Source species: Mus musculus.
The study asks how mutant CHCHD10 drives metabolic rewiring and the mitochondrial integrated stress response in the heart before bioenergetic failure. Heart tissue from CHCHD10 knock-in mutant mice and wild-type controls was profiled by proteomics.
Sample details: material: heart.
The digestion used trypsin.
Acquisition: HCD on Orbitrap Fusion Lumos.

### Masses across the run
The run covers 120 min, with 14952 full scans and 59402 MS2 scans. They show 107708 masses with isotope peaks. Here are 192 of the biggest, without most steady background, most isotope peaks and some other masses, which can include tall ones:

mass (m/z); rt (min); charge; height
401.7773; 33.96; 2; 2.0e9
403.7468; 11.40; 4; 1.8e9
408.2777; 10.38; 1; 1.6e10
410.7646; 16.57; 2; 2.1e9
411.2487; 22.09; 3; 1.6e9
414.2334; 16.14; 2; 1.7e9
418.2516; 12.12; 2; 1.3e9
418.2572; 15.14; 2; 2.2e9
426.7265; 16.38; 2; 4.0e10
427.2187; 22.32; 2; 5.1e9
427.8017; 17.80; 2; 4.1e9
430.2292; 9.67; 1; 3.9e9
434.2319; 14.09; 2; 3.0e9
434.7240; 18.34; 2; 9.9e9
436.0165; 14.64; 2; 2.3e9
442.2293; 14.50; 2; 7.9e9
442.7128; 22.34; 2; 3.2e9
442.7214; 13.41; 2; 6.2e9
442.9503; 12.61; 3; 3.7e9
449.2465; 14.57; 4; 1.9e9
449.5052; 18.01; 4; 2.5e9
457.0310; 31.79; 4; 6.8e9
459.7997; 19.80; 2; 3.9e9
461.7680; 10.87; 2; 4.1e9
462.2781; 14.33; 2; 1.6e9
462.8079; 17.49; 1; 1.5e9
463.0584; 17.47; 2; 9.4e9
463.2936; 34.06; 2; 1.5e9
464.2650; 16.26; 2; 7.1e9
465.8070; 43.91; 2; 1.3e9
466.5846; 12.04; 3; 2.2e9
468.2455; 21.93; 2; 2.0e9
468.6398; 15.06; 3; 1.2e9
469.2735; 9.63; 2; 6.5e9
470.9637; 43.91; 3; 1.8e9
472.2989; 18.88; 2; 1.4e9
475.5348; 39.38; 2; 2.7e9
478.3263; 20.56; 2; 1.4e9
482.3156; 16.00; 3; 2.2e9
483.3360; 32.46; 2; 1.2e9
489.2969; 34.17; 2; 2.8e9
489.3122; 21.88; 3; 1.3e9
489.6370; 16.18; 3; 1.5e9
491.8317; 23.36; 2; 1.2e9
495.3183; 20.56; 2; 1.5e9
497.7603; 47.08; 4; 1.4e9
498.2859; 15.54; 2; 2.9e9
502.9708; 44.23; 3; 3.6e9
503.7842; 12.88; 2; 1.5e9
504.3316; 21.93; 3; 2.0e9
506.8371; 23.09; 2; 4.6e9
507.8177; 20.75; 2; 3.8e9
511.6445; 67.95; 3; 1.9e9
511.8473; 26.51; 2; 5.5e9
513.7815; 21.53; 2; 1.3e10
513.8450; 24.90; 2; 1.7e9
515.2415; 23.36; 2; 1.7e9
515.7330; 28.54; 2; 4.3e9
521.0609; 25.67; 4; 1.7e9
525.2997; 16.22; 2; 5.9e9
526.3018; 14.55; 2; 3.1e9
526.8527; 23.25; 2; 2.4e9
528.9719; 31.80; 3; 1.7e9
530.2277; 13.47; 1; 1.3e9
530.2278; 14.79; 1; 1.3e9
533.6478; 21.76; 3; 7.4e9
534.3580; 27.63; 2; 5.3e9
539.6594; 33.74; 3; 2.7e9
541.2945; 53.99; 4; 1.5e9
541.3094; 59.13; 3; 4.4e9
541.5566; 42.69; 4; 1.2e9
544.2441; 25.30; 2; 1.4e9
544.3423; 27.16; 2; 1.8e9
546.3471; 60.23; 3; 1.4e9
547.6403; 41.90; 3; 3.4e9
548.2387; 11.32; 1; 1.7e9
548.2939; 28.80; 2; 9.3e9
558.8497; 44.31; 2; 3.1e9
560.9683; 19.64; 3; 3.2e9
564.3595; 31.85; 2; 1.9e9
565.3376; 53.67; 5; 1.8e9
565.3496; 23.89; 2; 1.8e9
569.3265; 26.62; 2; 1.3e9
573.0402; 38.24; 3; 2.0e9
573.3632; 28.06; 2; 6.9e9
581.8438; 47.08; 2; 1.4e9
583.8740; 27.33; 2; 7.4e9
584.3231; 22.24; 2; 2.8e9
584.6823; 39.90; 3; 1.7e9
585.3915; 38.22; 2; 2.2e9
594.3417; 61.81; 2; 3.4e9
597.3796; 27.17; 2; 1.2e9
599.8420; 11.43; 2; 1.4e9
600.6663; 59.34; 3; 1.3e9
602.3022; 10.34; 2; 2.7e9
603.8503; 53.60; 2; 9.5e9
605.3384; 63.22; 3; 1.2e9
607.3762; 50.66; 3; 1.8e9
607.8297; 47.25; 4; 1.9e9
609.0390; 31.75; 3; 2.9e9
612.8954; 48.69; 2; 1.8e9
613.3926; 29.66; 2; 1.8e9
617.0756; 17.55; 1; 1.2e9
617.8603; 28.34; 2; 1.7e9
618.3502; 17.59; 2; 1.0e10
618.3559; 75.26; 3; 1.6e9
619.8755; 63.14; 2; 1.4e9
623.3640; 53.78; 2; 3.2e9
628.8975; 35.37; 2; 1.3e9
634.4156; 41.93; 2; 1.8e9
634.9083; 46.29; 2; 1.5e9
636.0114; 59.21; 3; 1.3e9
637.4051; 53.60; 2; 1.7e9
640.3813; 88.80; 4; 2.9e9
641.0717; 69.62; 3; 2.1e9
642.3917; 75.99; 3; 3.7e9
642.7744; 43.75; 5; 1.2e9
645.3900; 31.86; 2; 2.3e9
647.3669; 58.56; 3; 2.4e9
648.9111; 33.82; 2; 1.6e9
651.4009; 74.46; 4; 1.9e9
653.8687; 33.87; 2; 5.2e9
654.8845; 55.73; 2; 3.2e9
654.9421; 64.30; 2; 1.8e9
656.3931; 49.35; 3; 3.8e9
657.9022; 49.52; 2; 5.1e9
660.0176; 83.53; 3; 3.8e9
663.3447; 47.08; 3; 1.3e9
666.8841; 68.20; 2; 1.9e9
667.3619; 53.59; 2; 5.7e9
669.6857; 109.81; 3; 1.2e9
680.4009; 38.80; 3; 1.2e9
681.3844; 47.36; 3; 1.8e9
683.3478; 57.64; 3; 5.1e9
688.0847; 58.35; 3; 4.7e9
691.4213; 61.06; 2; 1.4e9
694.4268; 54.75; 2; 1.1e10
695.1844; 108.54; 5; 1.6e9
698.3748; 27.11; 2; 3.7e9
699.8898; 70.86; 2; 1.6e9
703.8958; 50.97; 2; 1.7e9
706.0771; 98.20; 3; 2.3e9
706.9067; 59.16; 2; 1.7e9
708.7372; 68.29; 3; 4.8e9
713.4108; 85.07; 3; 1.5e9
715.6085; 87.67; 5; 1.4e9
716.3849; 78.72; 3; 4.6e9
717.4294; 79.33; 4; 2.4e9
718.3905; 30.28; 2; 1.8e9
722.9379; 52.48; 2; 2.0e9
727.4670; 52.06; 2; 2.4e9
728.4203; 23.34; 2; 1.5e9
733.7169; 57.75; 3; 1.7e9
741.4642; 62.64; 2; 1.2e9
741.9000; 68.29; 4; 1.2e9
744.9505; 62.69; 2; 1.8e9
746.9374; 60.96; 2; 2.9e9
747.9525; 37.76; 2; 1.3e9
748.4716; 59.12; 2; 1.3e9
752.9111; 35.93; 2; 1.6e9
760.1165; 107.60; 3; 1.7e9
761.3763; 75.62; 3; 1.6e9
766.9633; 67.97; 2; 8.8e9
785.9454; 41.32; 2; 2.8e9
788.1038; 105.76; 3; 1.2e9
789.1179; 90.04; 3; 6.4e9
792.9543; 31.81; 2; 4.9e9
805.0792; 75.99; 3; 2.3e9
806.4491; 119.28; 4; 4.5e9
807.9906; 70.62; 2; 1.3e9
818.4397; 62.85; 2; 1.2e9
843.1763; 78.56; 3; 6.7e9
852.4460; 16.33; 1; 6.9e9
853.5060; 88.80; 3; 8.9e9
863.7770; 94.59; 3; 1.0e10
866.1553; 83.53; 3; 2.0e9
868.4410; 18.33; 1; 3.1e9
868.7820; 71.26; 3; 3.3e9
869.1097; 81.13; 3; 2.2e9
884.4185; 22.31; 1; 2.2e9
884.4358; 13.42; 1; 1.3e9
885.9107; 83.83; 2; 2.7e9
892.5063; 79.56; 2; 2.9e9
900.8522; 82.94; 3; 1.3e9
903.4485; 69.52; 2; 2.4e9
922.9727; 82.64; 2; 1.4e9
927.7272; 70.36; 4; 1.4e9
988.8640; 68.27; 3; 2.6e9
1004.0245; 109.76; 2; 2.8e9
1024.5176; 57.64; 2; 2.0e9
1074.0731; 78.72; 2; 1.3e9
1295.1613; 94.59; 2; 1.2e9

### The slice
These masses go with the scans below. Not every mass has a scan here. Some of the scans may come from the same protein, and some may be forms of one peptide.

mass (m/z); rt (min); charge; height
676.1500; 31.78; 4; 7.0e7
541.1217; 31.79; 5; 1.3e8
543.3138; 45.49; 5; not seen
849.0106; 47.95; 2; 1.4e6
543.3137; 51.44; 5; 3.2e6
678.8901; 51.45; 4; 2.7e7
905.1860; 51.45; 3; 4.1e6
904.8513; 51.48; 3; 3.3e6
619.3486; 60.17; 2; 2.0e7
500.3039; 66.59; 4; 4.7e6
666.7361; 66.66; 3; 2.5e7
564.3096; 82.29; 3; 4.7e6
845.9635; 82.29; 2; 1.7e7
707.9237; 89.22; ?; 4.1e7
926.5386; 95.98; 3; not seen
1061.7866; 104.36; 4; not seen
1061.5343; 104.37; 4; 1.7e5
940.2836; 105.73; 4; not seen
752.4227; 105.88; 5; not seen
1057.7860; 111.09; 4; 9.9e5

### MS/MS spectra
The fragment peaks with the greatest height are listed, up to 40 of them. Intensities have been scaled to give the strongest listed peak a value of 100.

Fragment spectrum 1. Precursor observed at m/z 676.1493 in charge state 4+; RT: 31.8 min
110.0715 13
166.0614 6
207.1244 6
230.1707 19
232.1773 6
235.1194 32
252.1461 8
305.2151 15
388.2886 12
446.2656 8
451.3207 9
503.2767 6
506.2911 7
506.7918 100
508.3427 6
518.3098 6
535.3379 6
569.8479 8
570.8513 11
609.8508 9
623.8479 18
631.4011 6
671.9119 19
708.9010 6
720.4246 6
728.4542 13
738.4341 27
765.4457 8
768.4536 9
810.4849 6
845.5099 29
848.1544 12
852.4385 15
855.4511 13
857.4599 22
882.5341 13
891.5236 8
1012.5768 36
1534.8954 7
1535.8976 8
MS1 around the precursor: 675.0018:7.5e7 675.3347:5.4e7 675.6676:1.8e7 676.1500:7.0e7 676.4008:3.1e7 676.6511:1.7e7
Fragment ions:
* 451.3207 = y(1) +K(tmtpro)
* 738.4341 = y(4) +GTE
* 671.9119 = y(9)^2+
* 728.4542 = y(10)^2+ +I
* 845.5099 = y(12)^2+ +PH
* 1012.5768 = b(3) +(tmtpro)-K(tmtpro)C(cam)D
* 506.7918 = b(3)^2+
* 623.8479 = b(5)^2+ +PH
* 708.9010 = b(7)^2+ +IG
* 765.4457 = b(8)^2+ +L
* 720.4246 = y(4)-18
* 207.1244 = int PH-28
* 235.1194 = int PH
* 518.3098 = int PHIGL
* 110.0715 = imm(H)
* 305.2151 = whole tag
Peptide call: (tmtpro)-K(tmtpro)C(cam)DPHIGLLHR(me2)GTEK(tmtpro), probable, 85%
Source protein: NADH dehydrogenase [ubiquinone] iron-sulfur protein 2, mitochondrial (Ndufs2, Q91WD5)

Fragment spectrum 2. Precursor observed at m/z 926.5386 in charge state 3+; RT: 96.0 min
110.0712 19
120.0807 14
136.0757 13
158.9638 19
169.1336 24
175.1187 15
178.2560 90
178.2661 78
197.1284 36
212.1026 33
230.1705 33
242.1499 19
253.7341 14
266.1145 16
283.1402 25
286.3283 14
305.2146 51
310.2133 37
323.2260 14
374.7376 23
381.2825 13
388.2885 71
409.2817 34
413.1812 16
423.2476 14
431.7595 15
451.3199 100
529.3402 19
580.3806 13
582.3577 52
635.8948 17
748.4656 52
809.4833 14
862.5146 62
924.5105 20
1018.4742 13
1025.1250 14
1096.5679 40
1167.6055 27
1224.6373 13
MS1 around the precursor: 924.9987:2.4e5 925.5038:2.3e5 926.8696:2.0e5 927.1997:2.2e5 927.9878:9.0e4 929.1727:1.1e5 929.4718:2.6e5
Fragment ions:
* 451.3199 = y(1) +K(tmtpro)
* 582.3577 = y(2) +M
* 809.4833 = y(4) +NL
* 924.5105 = y(5) +D
* 1096.5679 = y(7) +GD
* 1167.6055 = y(8) +A
* 212.1026 = b(2) +NP
* 283.1402 = b(3) +A
* 862.5146 = b(5) +FK(tmtpro)
* 431.7595 = b(5)^2+
* 635.8948 = b(9)^2+
* 266.1145 = b(3)-17
* 413.1812 = b(4)-17
* 423.2476 = b(5)-17^2+
* 310.2133 = int PVL
* 409.2817 = int PVLV
* 748.4656 = int PAFK(tmtpro)
* 120.0807 = imm(F)
* 305.2146 = whole tag
Peptide call: NPAFK(tmtpro)PVLVVIQAGDDNLMK(tmtpro), confident, 99%
Source protein: Monofunctional C1-tetrahydrofolate synthase, mitochondrial (Mthfd1l, Q3V3R1)

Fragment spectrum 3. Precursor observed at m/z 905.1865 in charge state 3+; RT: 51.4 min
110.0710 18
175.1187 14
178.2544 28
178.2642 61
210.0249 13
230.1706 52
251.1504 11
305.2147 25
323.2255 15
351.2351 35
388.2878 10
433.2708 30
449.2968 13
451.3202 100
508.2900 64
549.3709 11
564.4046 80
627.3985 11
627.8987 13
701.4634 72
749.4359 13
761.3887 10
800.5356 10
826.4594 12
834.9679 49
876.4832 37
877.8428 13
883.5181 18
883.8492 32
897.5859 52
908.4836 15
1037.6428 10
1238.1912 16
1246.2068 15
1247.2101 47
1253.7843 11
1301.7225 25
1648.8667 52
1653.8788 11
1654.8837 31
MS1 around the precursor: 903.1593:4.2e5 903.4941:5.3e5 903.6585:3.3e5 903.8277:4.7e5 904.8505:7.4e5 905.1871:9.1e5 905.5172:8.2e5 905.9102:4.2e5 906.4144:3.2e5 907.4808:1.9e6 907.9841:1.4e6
Fragment ions:
* 451.3202 = y(1) +K(tmtpro)
* 564.4046 = y(2) +L
* 701.4634 = y(3) +H
* 351.2351 = y(3)^2+
* 800.5356 = y(4) +V
* 897.5859 = y(5) +P
* 449.2968 = y(5)^2+
* 433.2708 = b(1) +(tmtpro)-Q
* 1253.7843 = b(5)
* 627.3985 = b(5)^2+
* 749.4359 = b(7)^2+ +ED
* 834.9679 = b(9)^2+ +NG
* 908.4836 = b(10)^2+ +M(ox)
* 1037.6428 = y(7)-64
* 826.4594 = b(9)-17^2+
* 883.5181 = prec-64^3+
* 251.1504 = int HL
* 110.0710 = imm(H)
* 305.2147 = whole tag
* 627.8987 = b(5)^2+ isotope
* 883.8492 = prec-64^3+ isotope
Peptide call: (tmtpro)-QK(tmtpro)LFQEDNGM(ox)PVHLK(tmtpro) via the M+1 peak, confident, 99%
Source protein: Cytochrome c oxidase subunit 7A2, mitochondrial (Cox7a2, P48771)

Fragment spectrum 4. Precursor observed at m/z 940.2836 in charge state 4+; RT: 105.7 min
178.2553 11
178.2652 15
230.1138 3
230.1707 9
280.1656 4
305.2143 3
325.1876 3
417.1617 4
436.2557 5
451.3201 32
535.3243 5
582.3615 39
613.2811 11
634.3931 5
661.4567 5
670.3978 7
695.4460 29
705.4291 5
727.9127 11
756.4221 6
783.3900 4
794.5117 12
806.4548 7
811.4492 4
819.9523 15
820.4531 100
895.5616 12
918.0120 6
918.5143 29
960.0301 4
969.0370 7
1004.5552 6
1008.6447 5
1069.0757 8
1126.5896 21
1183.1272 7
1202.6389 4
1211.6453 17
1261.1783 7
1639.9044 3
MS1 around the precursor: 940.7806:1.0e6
Fragment ions:
* 451.3201 = y(1) +K(tmtpro)
* 582.3615 = y(2) +M
* 695.4460 = y(3) +L
* 794.5117 = y(4) +V
* 895.5616 = y(5) +T
* 1008.6447 = y(6) +L
* 436.2557 = b(1) +(tmtpro)-M
* 535.3243 = b(2) +V
* 634.3931 = b(3) +V
* 705.4291 = b(4) +A
* 670.3978 = b(7)^2+ +SDK(tmtpro)
* 727.9127 = b(8)^2+ +D
* 756.4221 = b(9)^2+ +G
* 1639.9044 = b(10) +Q
* 820.4531 = b(10)^2+
* 918.5143 = b(12)^2+ +PV
* 969.0370 = b(13)^2+ +T
* 1004.5552 = b(14)^2+ +A
* 1069.0757 = b(15)^2+ +E
* 1126.5896 = b(16)^2+ +D
* 1183.1272 = b(17)^2+ +L
* 1211.6453 = b(18)^2+ +G
* 1261.1783 = b(19)^2+ +V
* 811.4492 = b(10)-18^2+
* 960.0301 = b(13)-18^2+
* 1202.6389 = b(18)-18^2+
* 230.1138 = int TGA
* 325.1876 = int QPV
* 417.1617 = int TAED
* 613.2811 = int PVTAED
* 305.2143 = whole tag
Peptide call: (tmtpro)-MVVASDK(tmtpro)DGQPVTAEDLGVTGALTVLMK(tmtpro), confident, 99%
Source protein: Monofunctional C1-tetrahydrofolate synthase, mitochondrial (Mthfd1l, Q3V3R1)

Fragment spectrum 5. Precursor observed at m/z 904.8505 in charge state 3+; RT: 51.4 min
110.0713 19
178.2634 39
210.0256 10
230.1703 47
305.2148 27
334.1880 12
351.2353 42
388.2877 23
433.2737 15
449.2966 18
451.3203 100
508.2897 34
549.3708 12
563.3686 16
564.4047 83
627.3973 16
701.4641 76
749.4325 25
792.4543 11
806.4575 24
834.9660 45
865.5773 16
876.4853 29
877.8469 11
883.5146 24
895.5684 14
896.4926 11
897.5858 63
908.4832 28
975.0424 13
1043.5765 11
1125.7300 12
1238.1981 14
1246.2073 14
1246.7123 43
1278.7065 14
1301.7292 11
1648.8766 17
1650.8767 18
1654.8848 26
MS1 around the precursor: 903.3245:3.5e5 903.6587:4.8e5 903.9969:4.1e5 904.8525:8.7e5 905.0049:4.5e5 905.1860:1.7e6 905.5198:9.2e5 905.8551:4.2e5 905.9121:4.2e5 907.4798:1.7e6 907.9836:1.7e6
Fragment ions:
* 451.3203 = y(1) +K(tmtpro)
* 564.4047 = y(2) +L
* 701.4641 = y(3) +H
* 351.2353 = y(3)^2+
* 897.5858 = y(5) +PV
* 449.2966 = y(5)^2+
* 433.2737 = b(1) +(tmtpro)-Q
* 865.5773 = b(2) +K(tmtpro)
* 1125.7300 = b(4) +LF
* 563.3686 = b(4)^2+
* 627.3973 = b(5)^2+ +Q
* 749.4325 = b(7)^2+ +ED
* 806.4575 = b(8)^2+ +N
* 834.9660 = b(9)^2+ +G
* 908.4832 = b(10)^2+ +M(ox)
* 883.5146 = prec-64^3+
* 334.1880 = int PVH
* 110.0713 = imm(H)
* 305.2148 = whole tag
Peptide call: (tmtpro)-QK(tmtpro)LFQEDNGM(ox)PVHLK(tmtpro), confident, 99%
Source protein: Cytochrome c oxidase subunit 7A2, mitochondrial (Cox7a2, P48771)

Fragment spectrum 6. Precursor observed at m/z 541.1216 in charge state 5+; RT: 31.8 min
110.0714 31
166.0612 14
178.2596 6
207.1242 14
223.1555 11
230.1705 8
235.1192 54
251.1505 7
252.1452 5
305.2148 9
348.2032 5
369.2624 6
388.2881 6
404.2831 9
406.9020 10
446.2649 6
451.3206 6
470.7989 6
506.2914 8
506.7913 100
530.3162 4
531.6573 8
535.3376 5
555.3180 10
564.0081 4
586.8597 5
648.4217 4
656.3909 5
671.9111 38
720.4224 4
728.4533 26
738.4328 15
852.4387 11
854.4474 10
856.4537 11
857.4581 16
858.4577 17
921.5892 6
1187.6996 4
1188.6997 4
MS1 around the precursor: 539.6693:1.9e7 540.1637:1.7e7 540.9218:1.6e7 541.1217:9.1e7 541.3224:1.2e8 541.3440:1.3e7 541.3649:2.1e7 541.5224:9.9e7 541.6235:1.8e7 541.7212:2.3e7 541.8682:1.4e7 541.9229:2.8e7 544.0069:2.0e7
Same neutral mass as scan 1, at another charge and at about the same time. Shared peaks include that scan's b(3)^2+, y(1), y(4), y(9)^2+ and y(10)^2+.
Fragment ions:
* 451.3206 = y(1) +K(tmtpro)
* 738.4328 = y(4) +GTE
* 530.3162 = y(6)^2+ +HR(me2)
* 586.8597 = y(7)^2+ +L
* 671.9111 = y(9)^2+ +GL
* 728.4533 = y(10)^2+ +I
* 531.6573 = y(11)^3+ +H
* 564.0081 = y(12)^3+ +P
* 369.2624 = b(1)^2+ +(tmtpro)-K(tmtpro)
* 506.7913 = b(3)^2+ +C(cam)D
* 555.3180 = b(4)^2+ +P
* 720.4224 = y(4)-18
* 207.1242 = int PH-28
* 223.1555 = int HI-28
* 235.1192 = int PH
* 251.1505 = int HI
* 348.2032 = int PHI
* 110.0714 = imm(H)
* 305.2148 = whole tag
Peptide call: (tmtpro)-K(tmtpro)C(cam)DPHIGLLHR(me2)GTEK(tmtpro), probable, 90%
Source protein: NADH dehydrogenase [ubiquinone] iron-sulfur protein 2, mitochondrial (Ndufs2, Q91WD5)

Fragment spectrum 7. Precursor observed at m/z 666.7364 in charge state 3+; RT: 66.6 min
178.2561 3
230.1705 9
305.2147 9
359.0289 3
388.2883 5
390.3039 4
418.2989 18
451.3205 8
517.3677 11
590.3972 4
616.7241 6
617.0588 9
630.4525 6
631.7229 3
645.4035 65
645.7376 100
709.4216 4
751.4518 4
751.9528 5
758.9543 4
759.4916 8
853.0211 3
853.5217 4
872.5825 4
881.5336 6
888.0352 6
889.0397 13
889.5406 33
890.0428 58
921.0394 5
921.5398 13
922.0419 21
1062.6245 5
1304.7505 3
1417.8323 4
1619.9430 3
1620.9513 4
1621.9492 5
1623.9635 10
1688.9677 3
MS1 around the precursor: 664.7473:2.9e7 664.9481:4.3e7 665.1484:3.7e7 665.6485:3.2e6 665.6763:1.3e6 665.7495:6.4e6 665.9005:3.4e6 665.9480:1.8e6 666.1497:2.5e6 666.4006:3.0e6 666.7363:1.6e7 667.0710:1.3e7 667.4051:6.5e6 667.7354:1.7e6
Fragment ions:
* 451.3205 = y(1) +K(tmtpro)
* 853.5217 = y(4) +M(ox)VR
* 418.2989 = b(1) +(tmtpro)-L
* 517.3677 = b(2) +V
* 630.4525 = b(3) +L
* 759.4916 = b(4) +E
* 872.5825 = b(5) +L
* 590.3972 = y(2)-17
* 1062.6245 = y(7)-64
* 1304.7505 = y(9)-64
* 1417.8323 = y(10)-64
* 390.3039 = a(1)
* 645.4035 = prec-64^3+
* 305.2147 = whole tag
* 645.7376 = prec-64^3+ isotope
Peptide call: (tmtpro)-LVLELSGEM(ox)VRK(tmtpro), probable, 90%
Source protein: NADH dehydrogenase [ubiquinone] iron-sulfur protein 2, mitochondrial (Ndufs2, Q91WD5)

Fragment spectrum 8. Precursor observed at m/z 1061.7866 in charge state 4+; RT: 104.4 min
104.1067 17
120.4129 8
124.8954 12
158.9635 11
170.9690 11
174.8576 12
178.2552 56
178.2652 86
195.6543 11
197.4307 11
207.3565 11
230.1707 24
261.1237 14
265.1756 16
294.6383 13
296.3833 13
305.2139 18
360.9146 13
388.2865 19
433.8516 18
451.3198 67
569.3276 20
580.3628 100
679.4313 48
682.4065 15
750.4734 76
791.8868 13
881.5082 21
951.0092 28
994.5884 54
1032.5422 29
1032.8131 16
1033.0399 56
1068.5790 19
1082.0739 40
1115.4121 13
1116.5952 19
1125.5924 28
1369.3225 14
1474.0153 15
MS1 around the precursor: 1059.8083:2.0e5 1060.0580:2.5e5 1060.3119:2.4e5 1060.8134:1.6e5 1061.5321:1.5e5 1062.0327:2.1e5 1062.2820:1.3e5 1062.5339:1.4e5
Fragment ions:
* 451.3198 = y(1) +K(tmtpro)
* 580.3628 = y(2) +E
* 679.4313 = y(3) +V
* 750.4734 = y(4) +A
* 569.3276 = b(2) +(tmtpro)-TY
* 682.4065 = b(3) +L
* 881.5082 = b(5) +QA
* 994.5884 = b(6) +L
* 951.0092 = b(13)^2+
* 1032.5422 = b(14)^2+ +Y
* 1082.0739 = b(15)^2+ +V
* 1125.5924 = b(16)^2+ +S
* 1116.5952 = b(16)-18^2+
* 261.1237 = int PY
* 305.2139 = whole tag
* 1033.0399 = b(14)^2+ isotope
Peptide call: (tmtpro)-TYLQALPYFDRLDYVSMM(ox)C(cam)NEQAYSIAVEK(tmtpro) via the M+1 peak, possible, 50%; alternatively (tmtpro)-TYLQALPYFDRLDYVSM(ox)MC(cam)NEQAYSIAVEK(tmtpro) via the M+1 peak, unlikely, 35%
Positional isomers that this scan does not fully resolve.
Source protein: NADH dehydrogenase [ubiquinone] iron-sulfur protein 2, mitochondrial (Ndufs2, Q91WD5)

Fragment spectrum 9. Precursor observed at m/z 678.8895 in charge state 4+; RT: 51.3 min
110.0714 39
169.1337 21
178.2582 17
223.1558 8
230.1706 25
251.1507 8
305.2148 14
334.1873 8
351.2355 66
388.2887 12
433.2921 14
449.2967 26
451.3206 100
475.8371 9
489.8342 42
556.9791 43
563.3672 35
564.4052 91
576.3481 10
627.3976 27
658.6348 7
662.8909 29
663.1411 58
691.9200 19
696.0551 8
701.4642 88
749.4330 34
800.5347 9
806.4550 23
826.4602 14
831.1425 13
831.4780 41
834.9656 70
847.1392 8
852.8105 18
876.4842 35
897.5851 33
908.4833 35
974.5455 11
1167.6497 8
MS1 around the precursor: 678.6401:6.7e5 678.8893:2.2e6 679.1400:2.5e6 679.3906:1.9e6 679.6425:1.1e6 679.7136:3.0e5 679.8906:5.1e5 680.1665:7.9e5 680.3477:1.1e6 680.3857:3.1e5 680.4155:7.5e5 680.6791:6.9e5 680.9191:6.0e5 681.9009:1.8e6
The same neutral mass as scan 5, in a different charge state and at about the same time. Shared peaks include scan 5's b(9)^2+, b(10)^2+, y(1), y(2), y(3), y(3)^2+, y(5) and y(5)^2+.
Fragment ions:
* 451.3206 = y(1) +K(tmtpro)
* 564.4052 = y(2) +L
* 701.4642 = y(3) +H
* 351.2355 = y(3)^2+
* 800.5347 = y(4) +V
* 897.5851 = y(5) +P
* 449.2967 = y(5)^2+
* 433.2921 = b(2)^2+ +(tmtpro)-QK(tmtpro)
* 489.8342 = b(3)^2+ +L
* 563.3672 = b(4)^2+ +F
* 627.3976 = b(5)^2+ +Q
* 691.9200 = b(6)^2+ +E
* 749.4330 = b(7)^2+ +D
* 806.4550 = b(8)^2+ +N
* 834.9656 = b(9)^2+ +G
* 908.4833 = b(10)^2+ +M(ox)
* 826.4602 = b(9)-17^2+
* 662.8909 = prec-64^4+
* 223.1558 = int HL-28
* 251.1507 = int HL
* 334.1873 = int PVH
* 110.0714 = imm(H)
* 305.2148 = whole tag
* 663.1411 = prec-64^4+ isotope
Peptide call: (tmtpro)-QK(tmtpro)LFQEDNGM(ox)PVHLK(tmtpro), confident, 99%
Source protein: Cytochrome c oxidase subunit 7A2, mitochondrial (Cox7a2, P48771)

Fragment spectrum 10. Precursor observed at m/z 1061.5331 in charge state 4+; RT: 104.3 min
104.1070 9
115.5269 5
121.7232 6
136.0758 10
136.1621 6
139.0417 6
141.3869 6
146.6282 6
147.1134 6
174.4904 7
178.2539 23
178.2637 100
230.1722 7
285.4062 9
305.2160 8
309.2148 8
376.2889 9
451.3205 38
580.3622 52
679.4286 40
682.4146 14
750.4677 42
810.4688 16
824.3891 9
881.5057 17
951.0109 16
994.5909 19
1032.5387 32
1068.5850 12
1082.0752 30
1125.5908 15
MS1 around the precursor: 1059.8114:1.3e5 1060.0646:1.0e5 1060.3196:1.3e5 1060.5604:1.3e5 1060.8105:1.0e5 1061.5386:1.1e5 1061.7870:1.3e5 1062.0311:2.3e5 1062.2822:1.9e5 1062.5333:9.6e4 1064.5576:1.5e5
Fragment ions:
* 451.3205 = y(1) +K(tmtpro)
* 580.3622 = y(2) +E
* 679.4286 = y(3) +V
* 750.4677 = y(4) +A
* 682.4146 = b(3) +(tmtpro)-TYL
* 810.4688 = b(4) +Q
* 881.5057 = b(5) +A
* 994.5909 = b(6) +L
* 951.0109 = b(13)^2+
* 1032.5387 = b(14)^2+ +Y
* 1082.0752 = b(15)^2+ +V
* 1125.5908 = b(16)^2+ +S
* 136.0758 = imm(Y)
* 305.2160 = whole tag
Peptide call: (tmtpro)-TYLQALPYFDRLDYVSMM(ox)C(cam)NEQAYSIAVEK(tmtpro), possible, 50%; alternatively (tmtpro)-TYLQALPYFDRLDYVSM(ox)MC(cam)NEQAYSIAVEK(tmtpro), possible, 40%
Positional isomers that this scan does not fully resolve.
Source protein: NADH dehydrogenase [ubiquinone] iron-sulfur protein 2, mitochondrial (Ndufs2, Q91WD5)

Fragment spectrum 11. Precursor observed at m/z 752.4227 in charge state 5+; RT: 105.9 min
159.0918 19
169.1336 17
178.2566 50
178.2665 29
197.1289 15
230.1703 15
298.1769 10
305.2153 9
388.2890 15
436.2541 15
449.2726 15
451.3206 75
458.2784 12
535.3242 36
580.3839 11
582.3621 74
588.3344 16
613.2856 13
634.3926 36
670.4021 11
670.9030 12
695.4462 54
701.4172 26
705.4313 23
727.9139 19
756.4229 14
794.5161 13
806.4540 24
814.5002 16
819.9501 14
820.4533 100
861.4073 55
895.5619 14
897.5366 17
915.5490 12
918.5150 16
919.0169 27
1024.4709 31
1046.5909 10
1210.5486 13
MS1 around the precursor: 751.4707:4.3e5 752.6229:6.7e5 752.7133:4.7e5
The same neutral mass as scan 4, in a different charge state and at about the same time. The peaks in common include that scan's b(9)^2+, b(10)^2+, b(12)^2+, y(1), y(2), y(3), y(4) and y(5).
Fragment ions:
* 451.3206 = y(1) +K(tmtpro)
* 582.3621 = y(2) +M
* 695.4462 = y(3) +L
* 794.5161 = y(4) +V
* 895.5619 = y(5) +T
* 436.2541 = b(1) +(tmtpro)-M
* 535.3242 = b(2) +V
* 634.3926 = b(3) +V
* 705.4313 = b(4) +A
* 670.4021 = b(7)^2+ +SDK(tmtpro)
* 727.9139 = b(8)^2+ +D
* 756.4229 = b(9)^2+ +G
* 820.4533 = b(10)^2+ +Q
* 918.5150 = b(12)^2+ +PV
* 169.1336 = int PV-28
* 197.1289 = int PV
* 298.1769 = int PVT
* 613.2856 = int PVTAED
* 305.2153 = whole tag
* 670.9030 = b(7)^2+ isotope
* 919.0169 = b(12)^2+ isotope
Peptide call: (tmtpro)-MVVASDK(tmtpro)DGQPVTAEDLGVTGALTVLMK(tmtpro), confident, 99%
Source protein: Monofunctional C1-tetrahydrofolate synthase, mitochondrial (Mthfd1l, Q3V3R1)
Probably mixed in: (tmtpro)-GPELLTM(ox)WFGESEANVR [z=3] - b(3) 588.3344, b(4) 701.4172, b(5) 814.5002, y(8) 861.4073, b(6) 915.5490

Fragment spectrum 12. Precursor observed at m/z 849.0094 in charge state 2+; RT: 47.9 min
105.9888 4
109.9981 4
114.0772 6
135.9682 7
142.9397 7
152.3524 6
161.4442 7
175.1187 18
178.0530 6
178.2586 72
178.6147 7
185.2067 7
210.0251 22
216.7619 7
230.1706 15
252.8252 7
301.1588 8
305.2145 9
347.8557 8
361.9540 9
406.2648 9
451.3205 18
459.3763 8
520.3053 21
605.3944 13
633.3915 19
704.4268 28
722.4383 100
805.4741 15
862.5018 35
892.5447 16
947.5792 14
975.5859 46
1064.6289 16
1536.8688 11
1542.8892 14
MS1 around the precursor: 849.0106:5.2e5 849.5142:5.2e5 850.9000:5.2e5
Fragment ions:
* 451.3205 = y(1) +K(tmtpro)
* 722.4383 = y(4) +PSS
* 892.5447 = y(6) +GL
* 1064.6289 = y(8) +AT
* 406.2648 = b(1) +(tmtpro)-T
* 520.3053 = b(2) +N
* 633.3915 = b(3) +L
* 704.4268 = b(4) +A
* 805.4741 = b(5) +T
* 862.5018 = b(6) +G
* 975.5859 = b(7) +L
* 605.3944 = a(3)
* 305.2145 = whole tag
Peptide call: (tmtpro)-TNLATGLPSSK(tmtpro), confident, 99%
Source protein: Transmembrane protein 230 (Tmem230, Q8CIB6)

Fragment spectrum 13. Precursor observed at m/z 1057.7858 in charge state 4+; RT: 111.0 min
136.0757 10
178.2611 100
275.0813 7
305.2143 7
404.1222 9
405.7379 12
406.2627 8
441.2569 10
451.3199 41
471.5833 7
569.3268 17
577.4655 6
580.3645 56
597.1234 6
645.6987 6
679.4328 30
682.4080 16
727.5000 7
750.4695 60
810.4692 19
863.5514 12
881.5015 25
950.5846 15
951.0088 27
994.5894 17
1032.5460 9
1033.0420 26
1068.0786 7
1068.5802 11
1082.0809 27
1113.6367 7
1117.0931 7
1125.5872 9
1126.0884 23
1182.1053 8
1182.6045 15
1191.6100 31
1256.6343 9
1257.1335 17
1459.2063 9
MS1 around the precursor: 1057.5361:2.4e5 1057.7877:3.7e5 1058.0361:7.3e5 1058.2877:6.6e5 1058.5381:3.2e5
Fragment ions:
* 451.3199 = y(1) +K(tmtpro)
* 580.3645 = y(2) +E
* 679.4328 = y(3) +V
* 750.4695 = y(4) +A
* 863.5514 = y(5) +I
* 950.5846 = y(6) +S
* 1113.6367 = y(7) +Y
* 406.2627 = b(1) +(tmtpro)-T
* 569.3268 = b(2) +Y
* 682.4080 = b(3) +L
* 810.4692 = b(4) +Q
* 881.5015 = b(5) +A
* 994.5894 = b(6) +L
* 951.0088 = b(13)^2+
* 1032.5460 = b(14)^2+ +Y
* 1082.0809 = b(15)^2+ +V
* 1125.5872 = b(16)^2+ +S
* 1256.6343 = b(18)^2+ +MM
* 1117.0931 = b(16)-17^2+
* 1182.1053 = b(17)-18^2+
* 1182.6045 = b(17)-17^2+
* 275.0813 = int C(cam)N
* 404.1222 = int C(cam)NE
* 136.0757 = imm(Y)
* 305.2143 = whole tag
* 1033.0420 = b(14)^2+ isotope
* 1126.0884 = b(16)^2+ isotope
* 1257.1335 = b(18)^2+ isotope
Peptide call: (tmtpro)-TYLQALPYFDRLDYVSMMC(cam)NEQAYSIAVEK(tmtpro) via the M+1 peak, probable, 95%
Source protein: NADH dehydrogenase [ubiquinone] iron-sulfur protein 2, mitochondrial (Ndufs2, Q91WD5)

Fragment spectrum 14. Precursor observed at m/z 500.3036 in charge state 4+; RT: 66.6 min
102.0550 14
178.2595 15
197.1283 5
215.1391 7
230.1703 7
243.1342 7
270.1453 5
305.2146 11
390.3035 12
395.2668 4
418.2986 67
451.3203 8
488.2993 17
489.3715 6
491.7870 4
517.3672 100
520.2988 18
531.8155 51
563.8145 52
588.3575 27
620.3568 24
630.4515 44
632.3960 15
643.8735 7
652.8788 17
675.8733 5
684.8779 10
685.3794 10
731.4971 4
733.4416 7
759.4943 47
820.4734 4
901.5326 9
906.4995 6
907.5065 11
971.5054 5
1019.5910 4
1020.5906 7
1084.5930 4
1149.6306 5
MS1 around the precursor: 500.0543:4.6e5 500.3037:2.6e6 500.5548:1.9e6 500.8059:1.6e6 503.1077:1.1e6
The same neutral mass as scan 7, at another charge and at about the same time. Shared peaks include that scan's b(1), b(2), b(3), b(4) and y(1).
Fragment ions:
* 451.3203 = y(1) +K(tmtpro)
* 491.7870 = y(5)^2+
* 520.2988 = y(6)^2+ +G
* 563.8145 = y(7)^2+ +S
* 620.3568 = y(8)^2+ +L
* 684.8779 = y(9)^2+ +E
* 418.2986 = b(1) +(tmtpro)-L
* 517.3672 = b(2) +V
* 630.4515 = b(3) +L
* 759.4943 = b(4) +E
* 488.2993 = y(6)-64^2+
* 531.8155 = y(7)-64^2+
* 588.3575 = y(8)-64^2+
* 652.8788 = y(9)-64^2+
* 675.8733 = y(9)-18^2+
* 390.3035 = a(1)
* 489.3715 = a(2)
* 731.4971 = a(4)
* 215.1391 = int LE-28
* 243.1342 = int LE
* 102.0550 = imm(E)
* 305.2146 = whole tag
* 685.3794 = y(9)^2+ isotope
Peptide call: (tmtpro)-LVLELSGEM(ox)VRK(tmtpro), confident, 99%
Source protein: NADH dehydrogenase [ubiquinone] iron-sulfur protein 2, mitochondrial (Ndufs2, Q91WD5)

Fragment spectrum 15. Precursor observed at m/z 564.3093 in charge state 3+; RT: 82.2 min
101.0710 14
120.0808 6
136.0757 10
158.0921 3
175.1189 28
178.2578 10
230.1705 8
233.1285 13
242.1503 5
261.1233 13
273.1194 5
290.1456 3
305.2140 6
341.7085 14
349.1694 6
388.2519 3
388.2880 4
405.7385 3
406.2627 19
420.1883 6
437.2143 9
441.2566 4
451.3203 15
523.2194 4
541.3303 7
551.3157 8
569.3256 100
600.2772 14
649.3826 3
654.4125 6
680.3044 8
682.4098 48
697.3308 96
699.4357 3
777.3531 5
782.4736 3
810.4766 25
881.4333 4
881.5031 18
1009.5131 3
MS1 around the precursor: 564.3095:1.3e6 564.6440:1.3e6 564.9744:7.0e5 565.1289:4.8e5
Fragment ions:
* 175.1189 = y(1) +R
* 290.1456 = y(2) +D
* 437.2143 = y(3) +F
* 600.2772 = y(4) +Y
* 697.3308 = y(5) +P
* 349.1694 = y(5)^2+
* 1009.5131 = y(8) +QAL
* 406.2627 = b(1) +(tmtpro)-T
* 569.3256 = b(2) +Y
* 682.4098 = b(3) +L
* 881.5031 = b(5) +QA
* 158.0921 = y(1)-17
* 273.1194 = y(2)-17
* 420.1883 = y(3)-17
* 680.3044 = y(5)-17
* 551.3157 = b(2)-18
* 541.3303 = a(2)
* 654.4125 = a(3)
* 233.1285 = int PY-28
* 242.1503 = int LQ
* 261.1233 = int PY
* 523.2194 = int PYFD
* 101.0710 = imm(Q)
* 120.0808 = imm(F)
* 136.0757 = imm(Y)
* 305.2140 = whole tag
Peptide call: (tmtpro)-TYLQALPYFDR, confident, 99%
Source protein: NADH dehydrogenase [ubiquinone] iron-sulfur protein 2, mitochondrial (Ndufs2, Q91WD5)

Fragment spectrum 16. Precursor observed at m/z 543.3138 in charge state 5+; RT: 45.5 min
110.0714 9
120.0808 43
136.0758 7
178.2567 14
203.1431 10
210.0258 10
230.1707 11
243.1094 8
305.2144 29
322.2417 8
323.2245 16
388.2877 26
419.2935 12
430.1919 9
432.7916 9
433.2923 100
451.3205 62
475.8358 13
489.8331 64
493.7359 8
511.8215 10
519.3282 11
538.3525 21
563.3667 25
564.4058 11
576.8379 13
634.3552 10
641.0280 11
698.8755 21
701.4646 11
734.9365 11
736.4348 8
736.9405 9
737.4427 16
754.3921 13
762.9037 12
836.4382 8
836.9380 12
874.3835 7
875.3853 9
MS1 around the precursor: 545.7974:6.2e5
The same neutral mass as scan 5, in a different charge state, but 6 min earlier. The peaks in common include scan 5's b(4)^2+, y(1), y(2) and y(3).
Fragment ions:
* 451.3205 = y(1) +K(tmtpro)
* 564.4058 = y(2) +L
* 701.4646 = y(3) +H
* 433.2923 = b(2)^2+ +(tmtpro)-QK(tmtpro)
* 489.8331 = b(3)^2+ +L
* 563.3667 = b(4)^2+ +F
* 110.0714 = imm(H)
* 120.0808 = imm(F)
* 305.2144 = whole tag
Peptide call: (tmtpro)-QK(tmtpro)LFQEDNGM(ox)PVHLK(tmtpro), probable, 90%
Source protein: Cytochrome c oxidase subunit 7A2, mitochondrial (Cox7a2, P48771)

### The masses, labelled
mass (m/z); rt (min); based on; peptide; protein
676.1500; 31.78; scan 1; (tmtpro)-K(tmtpro)C(cam)DPHIGLLHR(me2)GTEK(tmtpro); Ndufs2
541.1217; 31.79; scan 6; (tmtpro)-K(tmtpro)C(cam)DPHIGLLHR(me2)GTEK(tmtpro); Ndufs2
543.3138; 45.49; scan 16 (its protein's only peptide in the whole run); (tmtpro)-QK(tmtpro)LFQEDNGM(ox)PVHLK(tmtpro); Cox7a2 (rests on one peptide)
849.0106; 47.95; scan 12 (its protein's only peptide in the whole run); (tmtpro)-TNLATGLPSSK(tmtpro); Tmem230 (rests on one peptide)
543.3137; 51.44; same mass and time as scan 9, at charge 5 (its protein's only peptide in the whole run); (tmtpro)-QK(tmtpro)LFQEDNGM(ox)PVHLK(tmtpro); Cox7a2 (rests on one peptide)
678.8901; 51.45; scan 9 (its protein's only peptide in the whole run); (tmtpro)-QK(tmtpro)LFQEDNGM(ox)PVHLK(tmtpro); Cox7a2 (rests on one peptide)
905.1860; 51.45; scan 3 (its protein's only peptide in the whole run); (tmtpro)-QK(tmtpro)LFQEDNGM(ox)PVHLK(tmtpro) via the M+1 peak; Cox7a2 (rests on one peptide)
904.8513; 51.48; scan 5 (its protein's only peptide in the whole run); (tmtpro)-QK(tmtpro)LFQEDNGM(ox)PVHLK(tmtpro); Cox7a2 (rests on one peptide)
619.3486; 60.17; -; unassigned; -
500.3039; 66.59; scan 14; (tmtpro)-LVLELSGEM(ox)VRK(tmtpro); Ndufs2
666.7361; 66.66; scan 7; (tmtpro)-LVLELSGEM(ox)VRK(tmtpro); Ndufs2
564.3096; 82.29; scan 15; (tmtpro)-TYLQALPYFDR; Ndufs2
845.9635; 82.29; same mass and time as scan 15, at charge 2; (tmtpro)-TYLQALPYFDR; Ndufs2
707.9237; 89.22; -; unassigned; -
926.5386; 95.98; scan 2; NPAFK(tmtpro)PVLVVIQAGDDNLMK(tmtpro); Mthfd1l
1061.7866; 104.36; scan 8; (tmtpro)-TYLQALPYFDRLDYVSMM(ox)C(cam)NEQAYSIAVEK(tmtpro) via the M+1 peak (site uncertain); Ndufs2
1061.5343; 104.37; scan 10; (tmtpro)-TYLQALPYFDRLDYVSMM(ox)C(cam)NEQAYSIAVEK(tmtpro) (site uncertain); Ndufs2
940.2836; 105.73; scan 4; (tmtpro)-MVVASDK(tmtpro)DGQPVTAEDLGVTGALTVLMK(tmtpro); Mthfd1l
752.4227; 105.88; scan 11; (tmtpro)-MVVASDK(tmtpro)DGQPVTAEDLGVTGALTVLMK(tmtpro); Mthfd1l
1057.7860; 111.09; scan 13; (tmtpro)-TYLQALPYFDRLDYVSMMC(cam)NEQAYSIAVEK(tmtpro) via the M+1 peak; Ndufs2

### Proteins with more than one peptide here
- Scans 1, 6, 7, 8, 10, 13, 14 and 15: 4 peptides of NADH dehydrogenase [ubiquinone] iron-sulfur protein 2, mitochondrial (Ndufs2, Q91WD5). These scans cover residues 97-122 and 128-157 of its 463 residues.
- Scans 2, 4 and 11: 2 peptides of Monofunctional C1-tetrahydrofolate synthase, mitochondrial (Mthfd1l, Q3V3R1). These scans cover residues 92-111 and 631-658 of its 977 residues.